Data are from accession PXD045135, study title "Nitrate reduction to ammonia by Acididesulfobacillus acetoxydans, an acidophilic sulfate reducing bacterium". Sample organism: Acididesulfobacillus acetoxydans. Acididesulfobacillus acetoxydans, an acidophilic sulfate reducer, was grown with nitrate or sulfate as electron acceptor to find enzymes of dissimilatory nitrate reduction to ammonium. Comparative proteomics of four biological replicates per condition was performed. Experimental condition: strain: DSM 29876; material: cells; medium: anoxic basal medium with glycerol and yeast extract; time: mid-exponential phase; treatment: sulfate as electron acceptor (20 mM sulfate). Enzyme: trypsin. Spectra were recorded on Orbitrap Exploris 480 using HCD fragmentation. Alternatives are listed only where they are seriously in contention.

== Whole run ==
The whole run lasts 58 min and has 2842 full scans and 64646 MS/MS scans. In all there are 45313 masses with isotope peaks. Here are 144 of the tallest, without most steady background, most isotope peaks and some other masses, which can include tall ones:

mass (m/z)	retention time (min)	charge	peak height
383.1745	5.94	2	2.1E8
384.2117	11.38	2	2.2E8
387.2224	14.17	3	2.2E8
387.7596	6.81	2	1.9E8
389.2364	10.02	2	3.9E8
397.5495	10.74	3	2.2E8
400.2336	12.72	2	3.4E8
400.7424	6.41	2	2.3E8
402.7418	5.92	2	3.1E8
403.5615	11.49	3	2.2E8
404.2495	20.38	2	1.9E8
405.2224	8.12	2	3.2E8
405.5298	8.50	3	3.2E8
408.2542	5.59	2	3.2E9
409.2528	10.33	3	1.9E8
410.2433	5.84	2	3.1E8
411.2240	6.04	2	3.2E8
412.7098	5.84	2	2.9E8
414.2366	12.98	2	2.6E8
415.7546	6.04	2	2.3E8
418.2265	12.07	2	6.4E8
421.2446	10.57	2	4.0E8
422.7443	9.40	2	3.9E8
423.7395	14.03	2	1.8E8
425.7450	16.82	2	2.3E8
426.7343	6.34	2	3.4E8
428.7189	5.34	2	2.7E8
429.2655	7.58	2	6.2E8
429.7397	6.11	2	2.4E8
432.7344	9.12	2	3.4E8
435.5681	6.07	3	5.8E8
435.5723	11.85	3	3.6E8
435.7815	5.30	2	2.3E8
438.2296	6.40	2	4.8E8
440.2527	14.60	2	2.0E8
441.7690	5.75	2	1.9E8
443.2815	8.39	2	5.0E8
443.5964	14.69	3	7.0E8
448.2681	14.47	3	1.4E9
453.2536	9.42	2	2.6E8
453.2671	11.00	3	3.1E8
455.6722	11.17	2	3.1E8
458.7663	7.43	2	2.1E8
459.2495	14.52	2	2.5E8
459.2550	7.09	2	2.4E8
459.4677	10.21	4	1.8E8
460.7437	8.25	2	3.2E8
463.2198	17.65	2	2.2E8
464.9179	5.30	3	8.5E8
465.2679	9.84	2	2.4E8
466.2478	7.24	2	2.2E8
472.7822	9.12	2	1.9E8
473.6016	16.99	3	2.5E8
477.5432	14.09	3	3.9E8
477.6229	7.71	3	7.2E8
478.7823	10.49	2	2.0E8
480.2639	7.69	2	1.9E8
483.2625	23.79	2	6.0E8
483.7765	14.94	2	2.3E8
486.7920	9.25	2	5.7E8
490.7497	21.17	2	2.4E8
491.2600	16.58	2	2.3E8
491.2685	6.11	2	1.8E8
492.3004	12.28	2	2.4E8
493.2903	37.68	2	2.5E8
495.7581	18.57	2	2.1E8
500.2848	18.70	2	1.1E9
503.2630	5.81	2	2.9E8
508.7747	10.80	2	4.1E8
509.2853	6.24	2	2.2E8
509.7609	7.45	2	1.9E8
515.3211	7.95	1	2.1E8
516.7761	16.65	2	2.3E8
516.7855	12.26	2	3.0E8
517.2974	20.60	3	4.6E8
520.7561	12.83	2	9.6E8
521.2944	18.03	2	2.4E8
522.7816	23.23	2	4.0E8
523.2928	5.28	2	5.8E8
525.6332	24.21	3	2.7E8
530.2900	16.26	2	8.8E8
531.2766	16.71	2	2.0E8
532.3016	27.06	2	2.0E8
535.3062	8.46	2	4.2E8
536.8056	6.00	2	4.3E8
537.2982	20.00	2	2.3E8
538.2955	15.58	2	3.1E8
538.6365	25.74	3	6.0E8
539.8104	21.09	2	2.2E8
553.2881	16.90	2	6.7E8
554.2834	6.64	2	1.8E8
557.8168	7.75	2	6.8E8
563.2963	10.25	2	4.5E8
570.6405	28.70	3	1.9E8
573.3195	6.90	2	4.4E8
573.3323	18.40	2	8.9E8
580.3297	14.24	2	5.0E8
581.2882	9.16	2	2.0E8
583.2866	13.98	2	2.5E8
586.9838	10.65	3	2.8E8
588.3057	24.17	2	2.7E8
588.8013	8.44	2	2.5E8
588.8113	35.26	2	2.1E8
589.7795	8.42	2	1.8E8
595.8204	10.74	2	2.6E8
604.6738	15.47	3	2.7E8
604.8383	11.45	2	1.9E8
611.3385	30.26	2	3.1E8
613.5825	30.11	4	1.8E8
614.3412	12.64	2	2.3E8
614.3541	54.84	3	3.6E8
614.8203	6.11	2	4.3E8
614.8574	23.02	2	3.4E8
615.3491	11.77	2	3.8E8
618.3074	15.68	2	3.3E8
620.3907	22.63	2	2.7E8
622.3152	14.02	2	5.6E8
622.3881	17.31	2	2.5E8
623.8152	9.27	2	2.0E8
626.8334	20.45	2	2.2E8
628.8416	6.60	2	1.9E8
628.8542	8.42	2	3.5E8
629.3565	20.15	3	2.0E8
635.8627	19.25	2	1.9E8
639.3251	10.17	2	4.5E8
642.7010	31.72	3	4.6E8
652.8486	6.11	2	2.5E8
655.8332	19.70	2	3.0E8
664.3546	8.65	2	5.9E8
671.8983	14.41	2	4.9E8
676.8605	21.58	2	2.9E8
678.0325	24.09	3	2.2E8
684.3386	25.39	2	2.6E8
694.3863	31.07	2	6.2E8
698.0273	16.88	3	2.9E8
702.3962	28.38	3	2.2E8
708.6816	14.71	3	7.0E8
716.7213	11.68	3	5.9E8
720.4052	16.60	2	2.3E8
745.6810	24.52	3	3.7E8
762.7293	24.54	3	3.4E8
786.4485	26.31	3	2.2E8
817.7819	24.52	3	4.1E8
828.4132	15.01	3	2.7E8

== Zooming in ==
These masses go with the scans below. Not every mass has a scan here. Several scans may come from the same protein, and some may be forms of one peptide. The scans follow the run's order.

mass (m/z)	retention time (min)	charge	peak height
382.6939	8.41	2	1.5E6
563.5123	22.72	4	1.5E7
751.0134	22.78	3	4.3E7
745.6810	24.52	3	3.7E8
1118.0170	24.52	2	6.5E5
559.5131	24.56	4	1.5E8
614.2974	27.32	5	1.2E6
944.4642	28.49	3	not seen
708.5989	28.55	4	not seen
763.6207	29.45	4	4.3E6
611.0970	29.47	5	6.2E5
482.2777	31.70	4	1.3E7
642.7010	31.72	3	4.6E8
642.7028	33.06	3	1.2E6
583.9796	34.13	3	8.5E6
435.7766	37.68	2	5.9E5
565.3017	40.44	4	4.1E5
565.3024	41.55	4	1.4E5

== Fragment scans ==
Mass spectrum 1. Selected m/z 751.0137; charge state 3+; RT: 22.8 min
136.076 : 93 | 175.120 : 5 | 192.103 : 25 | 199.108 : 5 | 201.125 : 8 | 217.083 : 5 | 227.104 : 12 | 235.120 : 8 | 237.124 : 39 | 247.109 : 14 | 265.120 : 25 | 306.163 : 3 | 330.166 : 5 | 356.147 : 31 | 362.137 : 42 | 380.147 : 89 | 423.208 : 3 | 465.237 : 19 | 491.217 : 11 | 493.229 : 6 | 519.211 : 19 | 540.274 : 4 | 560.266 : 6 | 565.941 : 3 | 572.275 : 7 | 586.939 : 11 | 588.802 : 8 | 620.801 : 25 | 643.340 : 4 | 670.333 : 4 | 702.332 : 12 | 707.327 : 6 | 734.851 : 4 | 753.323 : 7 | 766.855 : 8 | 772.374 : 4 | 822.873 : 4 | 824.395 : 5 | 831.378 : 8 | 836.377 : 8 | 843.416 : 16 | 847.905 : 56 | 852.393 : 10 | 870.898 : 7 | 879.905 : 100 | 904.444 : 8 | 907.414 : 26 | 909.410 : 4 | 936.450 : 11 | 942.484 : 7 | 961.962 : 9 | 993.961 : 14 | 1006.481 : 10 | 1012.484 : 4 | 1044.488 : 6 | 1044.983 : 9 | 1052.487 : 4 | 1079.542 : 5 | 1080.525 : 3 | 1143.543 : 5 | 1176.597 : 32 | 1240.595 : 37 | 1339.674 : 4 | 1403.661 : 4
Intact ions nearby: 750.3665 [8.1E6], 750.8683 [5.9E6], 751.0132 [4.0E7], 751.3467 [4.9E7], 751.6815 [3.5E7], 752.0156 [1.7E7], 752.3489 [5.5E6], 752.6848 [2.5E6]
Leading candidate: YTDLPEEYPHVAEFHTM[+15.9949]R [99%]
Protein: Sulfite reductase (NADPH) (DEACI_0668, A0A8S0W6P1)
Assigned peaks:
136.076,immonium Y
175.120,y1
199.108,int. PE-CO
217.083,int. TD
227.104,int. PE
235.120,int. PH
237.124,a2
247.109,b2-H2O
265.120,b2
330.166,int. TDL
356.147,int. PEE
362.137,b3-H2O
380.147,b3
423.208,y3
465.237,a4
493.229,b4
519.211,int. PEEY
540.274,y9-CH4SO^2+
560.266,y4
572.275,y9^2+
588.802,y10-CH4SO^2+
620.801,y10^2+
670.333,y11-CH4SO^2+
702.332,y11^2+
707.327,y5
734.851,y12-CH4SO^2+
753.323,int. PEEYPH
766.855,y12^2+
772.374,y6-CH4SO
831.378,y13^2+
836.377,y6
843.416,y7-CH4SO
847.905,y14-CH4SO^2+
870.898,y14-H2O^2+
879.905,y14^2+
904.444,y15-CH4SO^2+
907.414,y7
936.450,y15^2+
942.484,y8-CH4SO
961.962,y16-CH4SO^2+
993.961,y16^2+
1006.481,y8
1012.484,y17-CH4SO^2+
1044.488,y17^2+
1044.983,y17^2+ isotope
1079.542,y9-CH4SO
1143.543,y9
1176.597,y10-CH4SO
1240.595,y10
1403.661,y11

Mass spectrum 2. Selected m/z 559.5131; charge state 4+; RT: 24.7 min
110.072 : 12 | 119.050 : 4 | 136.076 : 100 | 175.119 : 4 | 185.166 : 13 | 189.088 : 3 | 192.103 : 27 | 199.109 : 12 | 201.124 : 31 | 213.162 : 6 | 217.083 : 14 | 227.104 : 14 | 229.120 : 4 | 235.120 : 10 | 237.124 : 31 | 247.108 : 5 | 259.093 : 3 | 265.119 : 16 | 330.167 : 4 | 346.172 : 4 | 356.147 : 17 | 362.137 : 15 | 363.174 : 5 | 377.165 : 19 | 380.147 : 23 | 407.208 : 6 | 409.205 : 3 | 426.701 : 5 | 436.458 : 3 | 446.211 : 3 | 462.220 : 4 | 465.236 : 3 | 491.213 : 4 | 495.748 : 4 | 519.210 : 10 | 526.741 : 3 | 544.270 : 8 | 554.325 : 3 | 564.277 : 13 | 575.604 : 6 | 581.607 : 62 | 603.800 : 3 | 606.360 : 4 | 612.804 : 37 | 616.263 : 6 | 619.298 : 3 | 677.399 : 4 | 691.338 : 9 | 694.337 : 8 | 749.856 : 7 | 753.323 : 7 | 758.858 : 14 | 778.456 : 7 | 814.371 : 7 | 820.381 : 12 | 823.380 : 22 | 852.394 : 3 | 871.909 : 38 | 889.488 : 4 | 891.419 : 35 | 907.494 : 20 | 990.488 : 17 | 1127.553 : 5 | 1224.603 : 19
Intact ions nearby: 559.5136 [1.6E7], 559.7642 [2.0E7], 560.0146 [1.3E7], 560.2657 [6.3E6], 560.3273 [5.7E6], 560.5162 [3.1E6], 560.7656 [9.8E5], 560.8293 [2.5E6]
Relative to scan 1, this peptide measures about 16.00 Da lighter. Recurring here: scan 1's b2, b3 and y1. Moved by the same mass: scan 1's y3 to 407.208, y4 to 544.270, y5 to 691.338, y6 to 820.381, y7 to 891.419.
Leading candidate: YTDLPEEYPHVAEFHTMR [99%]
Protein: Sulfite reductase (NADPH) (DEACI_0668, A0A8S0W6P1)
Assigned peaks:
110.072,immonium H
136.076,immonium Y
175.119,y1
189.088,int. TD-CO
199.109,int. PE-CO
201.124,int. DL-CO
217.083,int. TD
227.104,int. PE
229.120,int. DL
235.120,int. PH
237.124,a2
247.108,b2-H2O
259.093,int. EE
265.119,b2
330.167,int. TDL
346.172,y5^2+
356.147,int. PEE
362.137,b3-H2O
380.147,b3
407.208,y3
446.211,y7^2+
495.748,y8^2+
519.210,int. PEEY
544.270,y4
564.277,y9^2+
581.607,y14^3+
603.800,y10-H2O^2+
612.804,y10^2+
616.263,int. PEEYP
619.298,y15^3+
691.338,y5
694.337,y11^2+
749.856,y12-H2O^2+
753.323,int. PEEYPH
758.858,y12^2+
814.371,y13-H2O^2+
820.381,y6
823.380,y13^2+
871.909,y14^2+
891.419,y7
990.488,y8
1127.553,y9
1224.603,y10

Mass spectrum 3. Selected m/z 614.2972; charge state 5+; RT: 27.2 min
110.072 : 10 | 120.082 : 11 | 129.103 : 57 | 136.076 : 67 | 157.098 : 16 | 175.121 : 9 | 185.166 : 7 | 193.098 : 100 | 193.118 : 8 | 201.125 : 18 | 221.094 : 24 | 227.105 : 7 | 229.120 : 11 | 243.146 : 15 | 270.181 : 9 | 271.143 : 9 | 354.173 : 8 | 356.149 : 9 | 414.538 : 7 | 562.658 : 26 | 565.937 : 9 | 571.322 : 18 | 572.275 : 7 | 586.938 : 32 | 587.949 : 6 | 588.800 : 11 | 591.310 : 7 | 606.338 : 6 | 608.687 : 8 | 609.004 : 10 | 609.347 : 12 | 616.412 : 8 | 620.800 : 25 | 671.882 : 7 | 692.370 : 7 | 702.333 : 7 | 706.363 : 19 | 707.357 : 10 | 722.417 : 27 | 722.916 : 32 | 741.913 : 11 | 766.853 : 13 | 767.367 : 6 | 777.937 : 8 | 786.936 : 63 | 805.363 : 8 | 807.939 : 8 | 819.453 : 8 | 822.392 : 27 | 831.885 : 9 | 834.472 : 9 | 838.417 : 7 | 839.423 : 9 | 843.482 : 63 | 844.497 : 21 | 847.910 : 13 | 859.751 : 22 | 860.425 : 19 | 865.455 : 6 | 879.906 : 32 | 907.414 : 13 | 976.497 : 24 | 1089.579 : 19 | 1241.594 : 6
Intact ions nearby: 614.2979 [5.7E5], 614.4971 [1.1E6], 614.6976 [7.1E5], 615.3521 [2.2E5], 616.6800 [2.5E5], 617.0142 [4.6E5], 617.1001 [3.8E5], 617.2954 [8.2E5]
Against scan 1, the neutral mass is about 816.43 Da heavier. Shared peaks include scan 1's y1, y7, y9^2+, y10^2+, y11^2+, y12^2+ and y14^2+.
Leading candidate: GYGGGVIGRYTDLPEEYPHVAEFHTM[+15.9949]R [90%]
Protein: Sulfite reductase (NADPH) (DEACI_0668, A0A8S0W6P1)
Assigned peaks:
110.072,immonium H
120.082,immonium F
136.076,immonium Y
175.121,y1
193.098,a2
221.094,b2
270.181,int. GVI
271.143,int. GGGV
354.173,y5^2+
356.149,int. PEE
572.275,y9^2+
586.938,y14^3+
588.800,y10-CH4SO^2+
620.800,y10^2+
702.333,y11^2+
766.853,y12^2+
847.910,y14-CH4SO^2+
859.751,y21^3+
879.906,y14^2+
907.414,y7

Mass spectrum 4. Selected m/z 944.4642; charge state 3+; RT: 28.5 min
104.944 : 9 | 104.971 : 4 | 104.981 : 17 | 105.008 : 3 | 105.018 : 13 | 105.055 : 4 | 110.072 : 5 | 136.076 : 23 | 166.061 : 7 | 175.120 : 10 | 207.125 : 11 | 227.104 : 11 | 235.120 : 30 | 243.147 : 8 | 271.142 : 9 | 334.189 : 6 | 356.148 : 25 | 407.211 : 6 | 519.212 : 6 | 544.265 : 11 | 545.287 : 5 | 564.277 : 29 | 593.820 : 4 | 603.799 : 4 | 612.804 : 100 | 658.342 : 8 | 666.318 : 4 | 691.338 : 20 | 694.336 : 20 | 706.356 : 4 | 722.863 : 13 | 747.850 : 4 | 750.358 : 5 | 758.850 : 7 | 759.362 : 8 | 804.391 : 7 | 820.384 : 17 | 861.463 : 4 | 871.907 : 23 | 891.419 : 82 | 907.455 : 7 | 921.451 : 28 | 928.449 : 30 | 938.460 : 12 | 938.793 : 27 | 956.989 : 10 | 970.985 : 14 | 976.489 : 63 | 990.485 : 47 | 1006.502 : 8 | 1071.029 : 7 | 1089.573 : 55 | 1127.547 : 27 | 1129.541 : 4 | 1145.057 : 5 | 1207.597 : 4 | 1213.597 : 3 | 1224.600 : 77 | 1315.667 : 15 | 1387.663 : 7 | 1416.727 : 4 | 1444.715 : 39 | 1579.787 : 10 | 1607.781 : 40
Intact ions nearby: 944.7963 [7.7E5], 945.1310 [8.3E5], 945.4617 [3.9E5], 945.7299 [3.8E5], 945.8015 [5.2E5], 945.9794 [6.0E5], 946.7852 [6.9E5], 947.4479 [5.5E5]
Against scan 2, the neutral mass is about 596.35 Da heavier. Shared peaks include that scan's y8, y9, y9^2+, y10, y10^2+, y11^2+, y12^2+ and y14^2+. Moved by the same mass: that scan's b2 to 861.463 (b9 here), b3 to 976.489 (b10 here).
Leading candidate: GGGVIGRYTDLPEEYPHVAEFHTMR [99%]
Protein: Sulfite reductase (NADPH) (DEACI_0668, A0A8S0W6P1)
Assigned peaks:
110.072,immonium H
136.076,immonium Y
175.120,y1
207.125,int. PH-CO
227.104,int. PE
235.120,int. PH
243.147,a4
271.142,b4
334.189,int. PHV
356.148,int. PEE
407.211,y3
519.212,int. PEEY
544.265,y4
545.287,b11^2+
564.277,y9^2+
593.820,b12^2+
603.799,y10-H2O^2+
612.804,y10^2+
658.342,b13^2+
691.338,y5
694.336,y11^2+
722.863,b14^2+
758.850,y12^2+
804.391,b15^2+
820.384,y6
861.463,b9
871.907,y14^2+
891.419,y7
921.451,b17^2+
928.449,y15^2+
938.460,precursor-H2O^3+
938.793,precursor-NH3^3+
970.985,b18^2+
976.489,b10
990.485,y8
1006.502,b19^2+
1071.029,b20^2+
1089.573,b11
1127.547,y9
1224.600,y10
1315.667,b13
1387.663,y11
1416.727,a14
1444.715,b14
1579.787,a15
1607.781,b15

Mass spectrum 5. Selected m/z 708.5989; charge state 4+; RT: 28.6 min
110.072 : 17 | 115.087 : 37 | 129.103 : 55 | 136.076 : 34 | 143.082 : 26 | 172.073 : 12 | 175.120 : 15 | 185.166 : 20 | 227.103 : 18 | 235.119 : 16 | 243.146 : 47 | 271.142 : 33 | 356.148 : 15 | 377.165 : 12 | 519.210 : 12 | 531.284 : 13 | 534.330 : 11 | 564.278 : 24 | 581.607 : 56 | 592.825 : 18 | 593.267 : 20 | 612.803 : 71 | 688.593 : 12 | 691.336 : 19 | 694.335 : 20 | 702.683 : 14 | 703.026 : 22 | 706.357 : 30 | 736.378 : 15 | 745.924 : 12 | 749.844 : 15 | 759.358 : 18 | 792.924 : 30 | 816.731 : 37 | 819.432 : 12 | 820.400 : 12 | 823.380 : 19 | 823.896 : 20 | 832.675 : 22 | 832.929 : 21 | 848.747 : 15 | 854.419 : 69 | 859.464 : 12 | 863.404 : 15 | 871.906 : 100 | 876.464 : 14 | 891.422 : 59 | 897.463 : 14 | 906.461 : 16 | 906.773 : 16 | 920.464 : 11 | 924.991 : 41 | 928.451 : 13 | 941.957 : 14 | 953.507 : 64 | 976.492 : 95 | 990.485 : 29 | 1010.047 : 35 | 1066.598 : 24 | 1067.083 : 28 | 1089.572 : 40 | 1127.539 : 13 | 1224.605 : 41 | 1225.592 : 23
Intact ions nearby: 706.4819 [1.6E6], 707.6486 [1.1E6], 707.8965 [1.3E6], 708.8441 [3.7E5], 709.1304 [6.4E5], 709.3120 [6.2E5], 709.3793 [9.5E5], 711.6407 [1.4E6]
Same neutral mass as scan 4, in a different charge state and at about the same time. Shared peaks include scan 4's y8, y9, y9^2+, y10, y10^2+, y11^2+, y14^2+ and y15^2+.
Leading candidate: GGGVIGRYTDLPEEYPHVAEFHTMR [99%]
Protein: Sulfite reductase (NADPH) (DEACI_0668, A0A8S0W6P1)
Assigned peaks:
110.072,immonium H
136.076,immonium Y
172.073,b3
175.120,y1
227.103,int. PE
235.119,int. PH
243.146,a4
271.142,b4
356.148,int. PEE
519.210,int. PEEY
564.278,y9^2+
581.607,y14^3+
612.803,y10^2+
691.336,y5
694.335,y11^2+
749.844,y12-H2O^2+
816.731,y20^3+
823.380,y13^2+
854.419,y21^3+
863.404,y14-NH3^2+
871.906,y14^2+
891.422,y7
906.461,y23^3+
928.451,y15^2+
976.492,b10
990.485,y8
1089.572,b11
1127.539,y9
1224.605,y10

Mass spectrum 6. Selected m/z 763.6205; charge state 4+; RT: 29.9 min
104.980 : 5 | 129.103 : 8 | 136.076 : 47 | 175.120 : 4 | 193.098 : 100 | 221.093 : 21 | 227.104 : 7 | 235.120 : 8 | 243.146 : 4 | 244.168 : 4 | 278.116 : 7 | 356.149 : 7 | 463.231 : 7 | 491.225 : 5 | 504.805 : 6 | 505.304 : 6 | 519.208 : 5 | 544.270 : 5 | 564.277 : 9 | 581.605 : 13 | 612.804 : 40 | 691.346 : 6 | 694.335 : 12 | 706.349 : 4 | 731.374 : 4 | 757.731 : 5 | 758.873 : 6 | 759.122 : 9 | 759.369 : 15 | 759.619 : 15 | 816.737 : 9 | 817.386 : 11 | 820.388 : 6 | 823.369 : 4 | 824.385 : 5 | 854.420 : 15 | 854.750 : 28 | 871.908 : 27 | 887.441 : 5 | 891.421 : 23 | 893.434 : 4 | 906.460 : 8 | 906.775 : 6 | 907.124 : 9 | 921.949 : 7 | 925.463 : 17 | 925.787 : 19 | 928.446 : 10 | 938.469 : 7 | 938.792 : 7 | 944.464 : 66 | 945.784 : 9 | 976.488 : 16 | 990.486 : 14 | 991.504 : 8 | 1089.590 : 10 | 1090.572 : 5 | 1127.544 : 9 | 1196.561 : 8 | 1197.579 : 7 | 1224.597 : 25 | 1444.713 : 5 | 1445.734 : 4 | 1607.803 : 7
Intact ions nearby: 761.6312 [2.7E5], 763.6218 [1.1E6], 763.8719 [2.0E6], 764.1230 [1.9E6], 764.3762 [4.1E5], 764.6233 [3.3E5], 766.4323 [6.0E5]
Compared with scan 3, this peptide measures about 16.00 Da lighter. Shared peaks include scan 3's b2 and y1. Moved by the same mass, divided by the ion's charge: scan 3's y7 to 891.421, y9^2+ to 564.277, y10^2+ to 612.804, y11^2+ to 694.335, y14^2+ to 871.908.
Leading candidate: GYGGGVIGRYTDLPEEYPHVAEFHTMR [99%]
Protein: Sulfite reductase (NADPH) (DEACI_0668, A0A8S0W6P1)
Assigned peaks:
136.076,immonium Y
175.120,y1
193.098,a2
221.093,b2
227.104,int. PE
235.120,int. PH
278.116,b3
356.149,int. PEE
463.231,y11^3+
491.225,b6
519.208,int. PEEY
544.270,y4
564.277,y9^2+
581.605,y14^3+
612.804,y10^2+
691.346,y5
694.335,y11^2+
758.873,y12^2+
759.122,precursor-H2O^4+
759.369,precursor-NH3^4+
759.619,precursor-NH3^4+ isotope
816.737,y20^3+
820.388,y6
823.369,y13^2+
824.385,b16-NH3^2+
854.420,y21^3+
854.750,y21^3+ isotope
871.908,y14^2+
887.441,y22^3+
891.421,y7
906.460,y23^3+
925.463,y24^3+
928.446,y15^2+
944.464,y25^3+
990.486,y8
1127.544,y9
1196.561,b12
1224.597,y10

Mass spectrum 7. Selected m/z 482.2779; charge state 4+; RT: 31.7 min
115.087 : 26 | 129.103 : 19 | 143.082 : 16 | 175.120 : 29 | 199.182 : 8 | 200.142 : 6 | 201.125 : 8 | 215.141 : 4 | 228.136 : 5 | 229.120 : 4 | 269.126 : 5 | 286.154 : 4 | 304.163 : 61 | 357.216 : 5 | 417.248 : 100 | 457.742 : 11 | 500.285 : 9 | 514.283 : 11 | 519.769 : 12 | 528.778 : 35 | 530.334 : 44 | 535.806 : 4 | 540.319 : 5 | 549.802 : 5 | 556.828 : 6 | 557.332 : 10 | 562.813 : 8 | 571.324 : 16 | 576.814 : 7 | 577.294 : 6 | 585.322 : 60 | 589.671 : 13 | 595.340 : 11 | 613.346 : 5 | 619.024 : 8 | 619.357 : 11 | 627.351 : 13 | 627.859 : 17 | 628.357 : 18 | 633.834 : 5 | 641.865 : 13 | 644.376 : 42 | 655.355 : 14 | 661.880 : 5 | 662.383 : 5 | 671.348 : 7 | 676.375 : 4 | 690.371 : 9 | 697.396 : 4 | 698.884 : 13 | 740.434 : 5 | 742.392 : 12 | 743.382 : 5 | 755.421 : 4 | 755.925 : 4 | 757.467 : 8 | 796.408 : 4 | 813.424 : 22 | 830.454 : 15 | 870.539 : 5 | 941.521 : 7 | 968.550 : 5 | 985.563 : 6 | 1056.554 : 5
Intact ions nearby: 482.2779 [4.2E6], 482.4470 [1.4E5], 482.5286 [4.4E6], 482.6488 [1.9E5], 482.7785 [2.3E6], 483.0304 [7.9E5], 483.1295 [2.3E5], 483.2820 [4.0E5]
Leading candidate: AAIRNESAKDLLNLLER [99%]
Protein: Sulfite reductase (NADPH) (DEACI_0668, A0A8S0W6P1)
Assigned peaks:
115.087,a2
143.082,b2
175.120,y1
200.142,int. AK
201.125,int. DL-CO
228.136,int. LN
229.120,int. DL
286.154,y2-H2O
304.163,y2
357.216,int. KDL
417.248,y3
519.769,b10-H2O^2+
528.778,b10^2+
530.334,y4
557.332,y9^2+
576.814,b11-NH3^2+
585.322,b11^2+
595.340,y15^3+
619.024,y16^3+
619.357,y16^3+ isotope
627.351,y5-NH3
627.859,y11-NH3^2+
628.357,y11-NH3^2+ isotope
641.865,b12^2+
644.376,y5
655.355,b6
690.371,b13-NH3^2+
698.884,b13^2+
740.434,y6-NH3
742.392,b7
755.421,b14^2+
755.925,b14^2+ isotope
757.467,y6
796.408,b8-NH3
813.424,b8
870.539,y7
941.521,b9
968.550,y8-NH3
985.563,y8
1056.554,b10

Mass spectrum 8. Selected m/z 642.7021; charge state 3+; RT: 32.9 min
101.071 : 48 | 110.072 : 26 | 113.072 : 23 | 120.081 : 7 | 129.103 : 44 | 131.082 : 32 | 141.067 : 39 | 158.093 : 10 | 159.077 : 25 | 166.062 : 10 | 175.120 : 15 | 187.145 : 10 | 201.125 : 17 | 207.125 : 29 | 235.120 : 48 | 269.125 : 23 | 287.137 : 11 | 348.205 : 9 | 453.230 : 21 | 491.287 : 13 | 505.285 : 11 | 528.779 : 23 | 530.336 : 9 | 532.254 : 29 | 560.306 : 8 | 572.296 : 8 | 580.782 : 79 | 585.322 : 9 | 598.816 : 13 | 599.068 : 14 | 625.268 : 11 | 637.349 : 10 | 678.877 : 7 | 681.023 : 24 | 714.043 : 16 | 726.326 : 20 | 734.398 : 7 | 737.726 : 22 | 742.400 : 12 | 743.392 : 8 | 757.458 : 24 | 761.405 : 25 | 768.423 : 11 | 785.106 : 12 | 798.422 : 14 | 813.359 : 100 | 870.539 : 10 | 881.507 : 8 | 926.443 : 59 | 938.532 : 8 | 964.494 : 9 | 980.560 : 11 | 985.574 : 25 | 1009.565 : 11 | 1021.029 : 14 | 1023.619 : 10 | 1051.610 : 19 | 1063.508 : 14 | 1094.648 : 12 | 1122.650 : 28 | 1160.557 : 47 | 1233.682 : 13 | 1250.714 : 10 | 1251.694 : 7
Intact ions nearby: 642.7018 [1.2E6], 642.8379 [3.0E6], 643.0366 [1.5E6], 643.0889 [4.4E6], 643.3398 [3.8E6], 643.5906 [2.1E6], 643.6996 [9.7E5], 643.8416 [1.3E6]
Same neutral mass as scan 7, at another charge. The peaks in common include scan 7's b7, b10^2+, b11^2+, y1, y4, y6, y7 and y8.
Leading candidate: AAIRNESAKDLLNLLER [90%]
Protein: Sulfite reductase (NADPH) (DEACI_0668, A0A8S0W6P1)
Assigned peaks:
158.093,y1-NH3
175.120,y1
287.137,y2-NH3
528.779,b10^2+
530.336,y4
585.322,b11^2+
637.349,b6-H2O
742.400,b7
757.458,y6
870.539,y7
985.574,y8
Likely interfering peptide: GTQAAVLVDRFHIPHISTGDMFR (4+, m/z 642.84): b2 159.077, y3 453.230, y6 726.326, y7 813.359, y8 926.443, y9 1063.508, y10 1160.557

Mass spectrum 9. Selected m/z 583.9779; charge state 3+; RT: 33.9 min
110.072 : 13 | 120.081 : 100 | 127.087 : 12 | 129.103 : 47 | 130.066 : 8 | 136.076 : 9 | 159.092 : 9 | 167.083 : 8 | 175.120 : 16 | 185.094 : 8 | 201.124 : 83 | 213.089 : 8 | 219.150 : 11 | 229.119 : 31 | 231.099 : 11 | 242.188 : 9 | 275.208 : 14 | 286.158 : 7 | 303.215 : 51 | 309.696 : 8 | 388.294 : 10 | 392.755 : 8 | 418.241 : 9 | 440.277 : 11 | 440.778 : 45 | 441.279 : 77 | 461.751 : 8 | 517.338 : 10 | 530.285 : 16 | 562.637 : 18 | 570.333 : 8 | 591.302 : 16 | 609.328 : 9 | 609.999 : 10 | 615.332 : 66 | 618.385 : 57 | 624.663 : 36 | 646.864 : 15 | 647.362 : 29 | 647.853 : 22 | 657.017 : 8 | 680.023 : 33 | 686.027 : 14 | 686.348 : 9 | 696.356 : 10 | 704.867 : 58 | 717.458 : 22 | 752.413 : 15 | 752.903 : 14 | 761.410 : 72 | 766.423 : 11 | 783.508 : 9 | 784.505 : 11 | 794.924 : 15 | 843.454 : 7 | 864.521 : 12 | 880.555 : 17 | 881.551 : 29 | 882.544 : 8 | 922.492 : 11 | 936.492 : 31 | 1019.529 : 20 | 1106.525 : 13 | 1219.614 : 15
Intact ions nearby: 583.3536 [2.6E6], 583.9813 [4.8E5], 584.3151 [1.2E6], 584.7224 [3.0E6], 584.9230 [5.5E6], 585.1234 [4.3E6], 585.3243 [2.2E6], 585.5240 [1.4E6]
Leading candidate: DLLNLLERSYDDKR [99%]
Protein: Sulfite reductase (NADPH) (DEACI_0668, A0A8S0W6P1)
Assigned peaks:
136.076,immonium Y
175.120,y1
201.124,a2
229.119,b2
303.215,y2
418.241,y3
591.302,y9^2+
609.328,b10^2+
696.356,y11-NH3^2+
704.867,y11^2+
752.903,y12-NH3^2+
761.410,y12^2+

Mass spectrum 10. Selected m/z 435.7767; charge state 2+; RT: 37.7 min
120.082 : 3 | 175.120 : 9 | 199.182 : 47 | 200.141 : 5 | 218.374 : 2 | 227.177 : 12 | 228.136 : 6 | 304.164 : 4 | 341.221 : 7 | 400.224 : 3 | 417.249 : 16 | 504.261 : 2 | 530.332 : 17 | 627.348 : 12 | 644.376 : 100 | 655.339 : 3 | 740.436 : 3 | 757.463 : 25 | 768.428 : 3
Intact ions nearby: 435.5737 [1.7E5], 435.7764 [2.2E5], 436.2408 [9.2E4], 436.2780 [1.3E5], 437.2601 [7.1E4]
Against scan 7, the neutral mass is about 1055.54 Da lighter. The peaks in common include that scan's y1, y2, y3, y4, y5 and y6.
Leading candidate: LLNLLER [99%]
Protein: Sulfite reductase (NADPH) (DEACI_0668, A0A8S0W6P1)
Assigned peaks:
175.120,y1
199.182,a2
200.141,int. LN-CO
227.177,b2
228.136,int. LN
304.164,y2
341.221,b3
400.224,y3-NH3
417.249,y3
530.332,y4
627.348,y5-NH3
644.376,y5
740.436,y6-NH3
757.463,y6

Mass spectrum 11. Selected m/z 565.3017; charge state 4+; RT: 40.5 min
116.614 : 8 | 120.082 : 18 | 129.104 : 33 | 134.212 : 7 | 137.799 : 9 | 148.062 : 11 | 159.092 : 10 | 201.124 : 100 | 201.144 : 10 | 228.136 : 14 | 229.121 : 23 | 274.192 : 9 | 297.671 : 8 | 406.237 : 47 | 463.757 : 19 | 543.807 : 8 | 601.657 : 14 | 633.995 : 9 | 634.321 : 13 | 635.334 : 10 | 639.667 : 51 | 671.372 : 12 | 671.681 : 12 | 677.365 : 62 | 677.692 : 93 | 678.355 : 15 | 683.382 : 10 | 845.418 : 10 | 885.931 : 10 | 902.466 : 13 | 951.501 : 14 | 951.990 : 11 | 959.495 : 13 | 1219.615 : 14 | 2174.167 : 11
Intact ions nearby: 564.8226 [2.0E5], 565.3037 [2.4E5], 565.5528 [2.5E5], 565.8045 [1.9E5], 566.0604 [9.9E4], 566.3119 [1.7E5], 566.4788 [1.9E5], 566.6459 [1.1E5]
Leading candidate: DLLNLLERSYDDKRGHWK [90%]
Protein: Sulfite reductase (NADPH) (DEACI_0668, A0A8S0W6P1)
Assigned peaks:
129.104,y1-H2O
159.092,immonium W
201.124,a2
228.136,int. LN
229.121,b2
406.237,y6^2+
463.757,y7^2+
601.657,y14^3+
639.667,y15^3+
677.365,y16^3+
683.382,y5

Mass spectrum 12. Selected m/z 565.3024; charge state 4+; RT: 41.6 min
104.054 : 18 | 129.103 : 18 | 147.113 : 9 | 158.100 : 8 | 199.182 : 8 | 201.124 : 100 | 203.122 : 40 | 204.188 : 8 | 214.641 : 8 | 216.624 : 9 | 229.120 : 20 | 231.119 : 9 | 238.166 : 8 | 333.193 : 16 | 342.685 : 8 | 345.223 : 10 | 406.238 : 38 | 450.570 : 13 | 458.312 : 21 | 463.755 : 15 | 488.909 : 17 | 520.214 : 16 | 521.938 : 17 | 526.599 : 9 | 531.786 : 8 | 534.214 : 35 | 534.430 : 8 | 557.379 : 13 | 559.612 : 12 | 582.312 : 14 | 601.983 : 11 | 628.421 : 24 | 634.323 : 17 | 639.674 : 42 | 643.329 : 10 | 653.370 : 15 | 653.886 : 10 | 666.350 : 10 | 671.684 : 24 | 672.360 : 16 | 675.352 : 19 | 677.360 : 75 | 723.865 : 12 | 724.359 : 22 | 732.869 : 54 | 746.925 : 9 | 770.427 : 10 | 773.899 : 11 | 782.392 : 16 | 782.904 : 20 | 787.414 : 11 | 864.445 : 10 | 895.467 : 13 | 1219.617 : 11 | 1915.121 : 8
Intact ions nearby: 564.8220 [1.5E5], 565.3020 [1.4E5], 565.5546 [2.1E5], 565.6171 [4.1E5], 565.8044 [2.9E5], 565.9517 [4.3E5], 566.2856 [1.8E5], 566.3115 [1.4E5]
Same precursor as scan 11. Shared peaks include scan 11's b2, y6^2+, y7^2+, y15^3+ and y16^3+.
Leading candidate: DLLNLLERSYDDKRGHWK [90%]
Protein: Sulfite reductase (NADPH) (DEACI_0668, A0A8S0W6P1)
Assigned peaks:
129.103,y1-H2O
147.113,y1
201.124,a2
229.120,b2
333.193,y2
406.238,y6^2+
463.755,y7^2+
639.674,y15^3+
666.350,y5-NH3
677.360,y16^3+
724.359,b12^2+

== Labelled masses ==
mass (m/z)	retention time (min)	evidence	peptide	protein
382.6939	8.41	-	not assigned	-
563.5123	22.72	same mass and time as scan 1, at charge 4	YTDLPEEYPHVAEFHTM[+15.9949]R	Sulfite reductase (NADPH) (A0A8S0W6P1)
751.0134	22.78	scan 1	YTDLPEEYPHVAEFHTM[+15.9949]R	Sulfite reductase (NADPH) (A0A8S0W6P1)
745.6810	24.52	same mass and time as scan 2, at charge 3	YTDLPEEYPHVAEFHTMR	Sulfite reductase (NADPH) (A0A8S0W6P1)
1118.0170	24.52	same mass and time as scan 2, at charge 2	YTDLPEEYPHVAEFHTMR	Sulfite reductase (NADPH) (A0A8S0W6P1)
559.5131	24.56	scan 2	YTDLPEEYPHVAEFHTMR	Sulfite reductase (NADPH) (A0A8S0W6P1)
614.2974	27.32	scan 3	GYGGGVIGRYTDLPEEYPHVAEFHTM[+15.9949]R	Sulfite reductase (NADPH) (A0A8S0W6P1)
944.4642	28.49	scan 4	GGGVIGRYTDLPEEYPHVAEFHTMR	Sulfite reductase (NADPH) (A0A8S0W6P1)
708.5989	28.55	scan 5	GGGVIGRYTDLPEEYPHVAEFHTMR	Sulfite reductase (NADPH) (A0A8S0W6P1)
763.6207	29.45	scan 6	GYGGGVIGRYTDLPEEYPHVAEFHTMR	Sulfite reductase (NADPH) (A0A8S0W6P1)
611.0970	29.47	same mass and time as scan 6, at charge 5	GYGGGVIGRYTDLPEEYPHVAEFHTMR	Sulfite reductase (NADPH) (A0A8S0W6P1)
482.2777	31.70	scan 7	AAIRNESAKDLLNLLER	Sulfite reductase (NADPH) (A0A8S0W6P1)
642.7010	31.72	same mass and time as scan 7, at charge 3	AAIRNESAKDLLNLLER	Sulfite reductase (NADPH) (A0A8S0W6P1)
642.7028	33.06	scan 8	AAIRNESAKDLLNLLER	Sulfite reductase (NADPH) (A0A8S0W6P1)
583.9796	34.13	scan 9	DLLNLLERSYDDKR	Sulfite reductase (NADPH) (A0A8S0W6P1)
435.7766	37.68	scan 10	LLNLLER	Sulfite reductase (NADPH) (A0A8S0W6P1)
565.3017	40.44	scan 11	DLLNLLERSYDDKRGHWK	Sulfite reductase (NADPH) (A0A8S0W6P1)
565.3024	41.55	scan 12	DLLNLLERSYDDKRGHWK	Sulfite reductase (NADPH) (A0A8S0W6P1)

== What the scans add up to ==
- Scans 1, 2, 3, 4, 5, 6, 7, 8, 9, 10, 11 and 12: 7 peptides of Sulfite reductase (NADPH) (DEACI_0668, A0A8S0W6P1). These scans cover residues 27-53 and 62-88 of its 395 residues.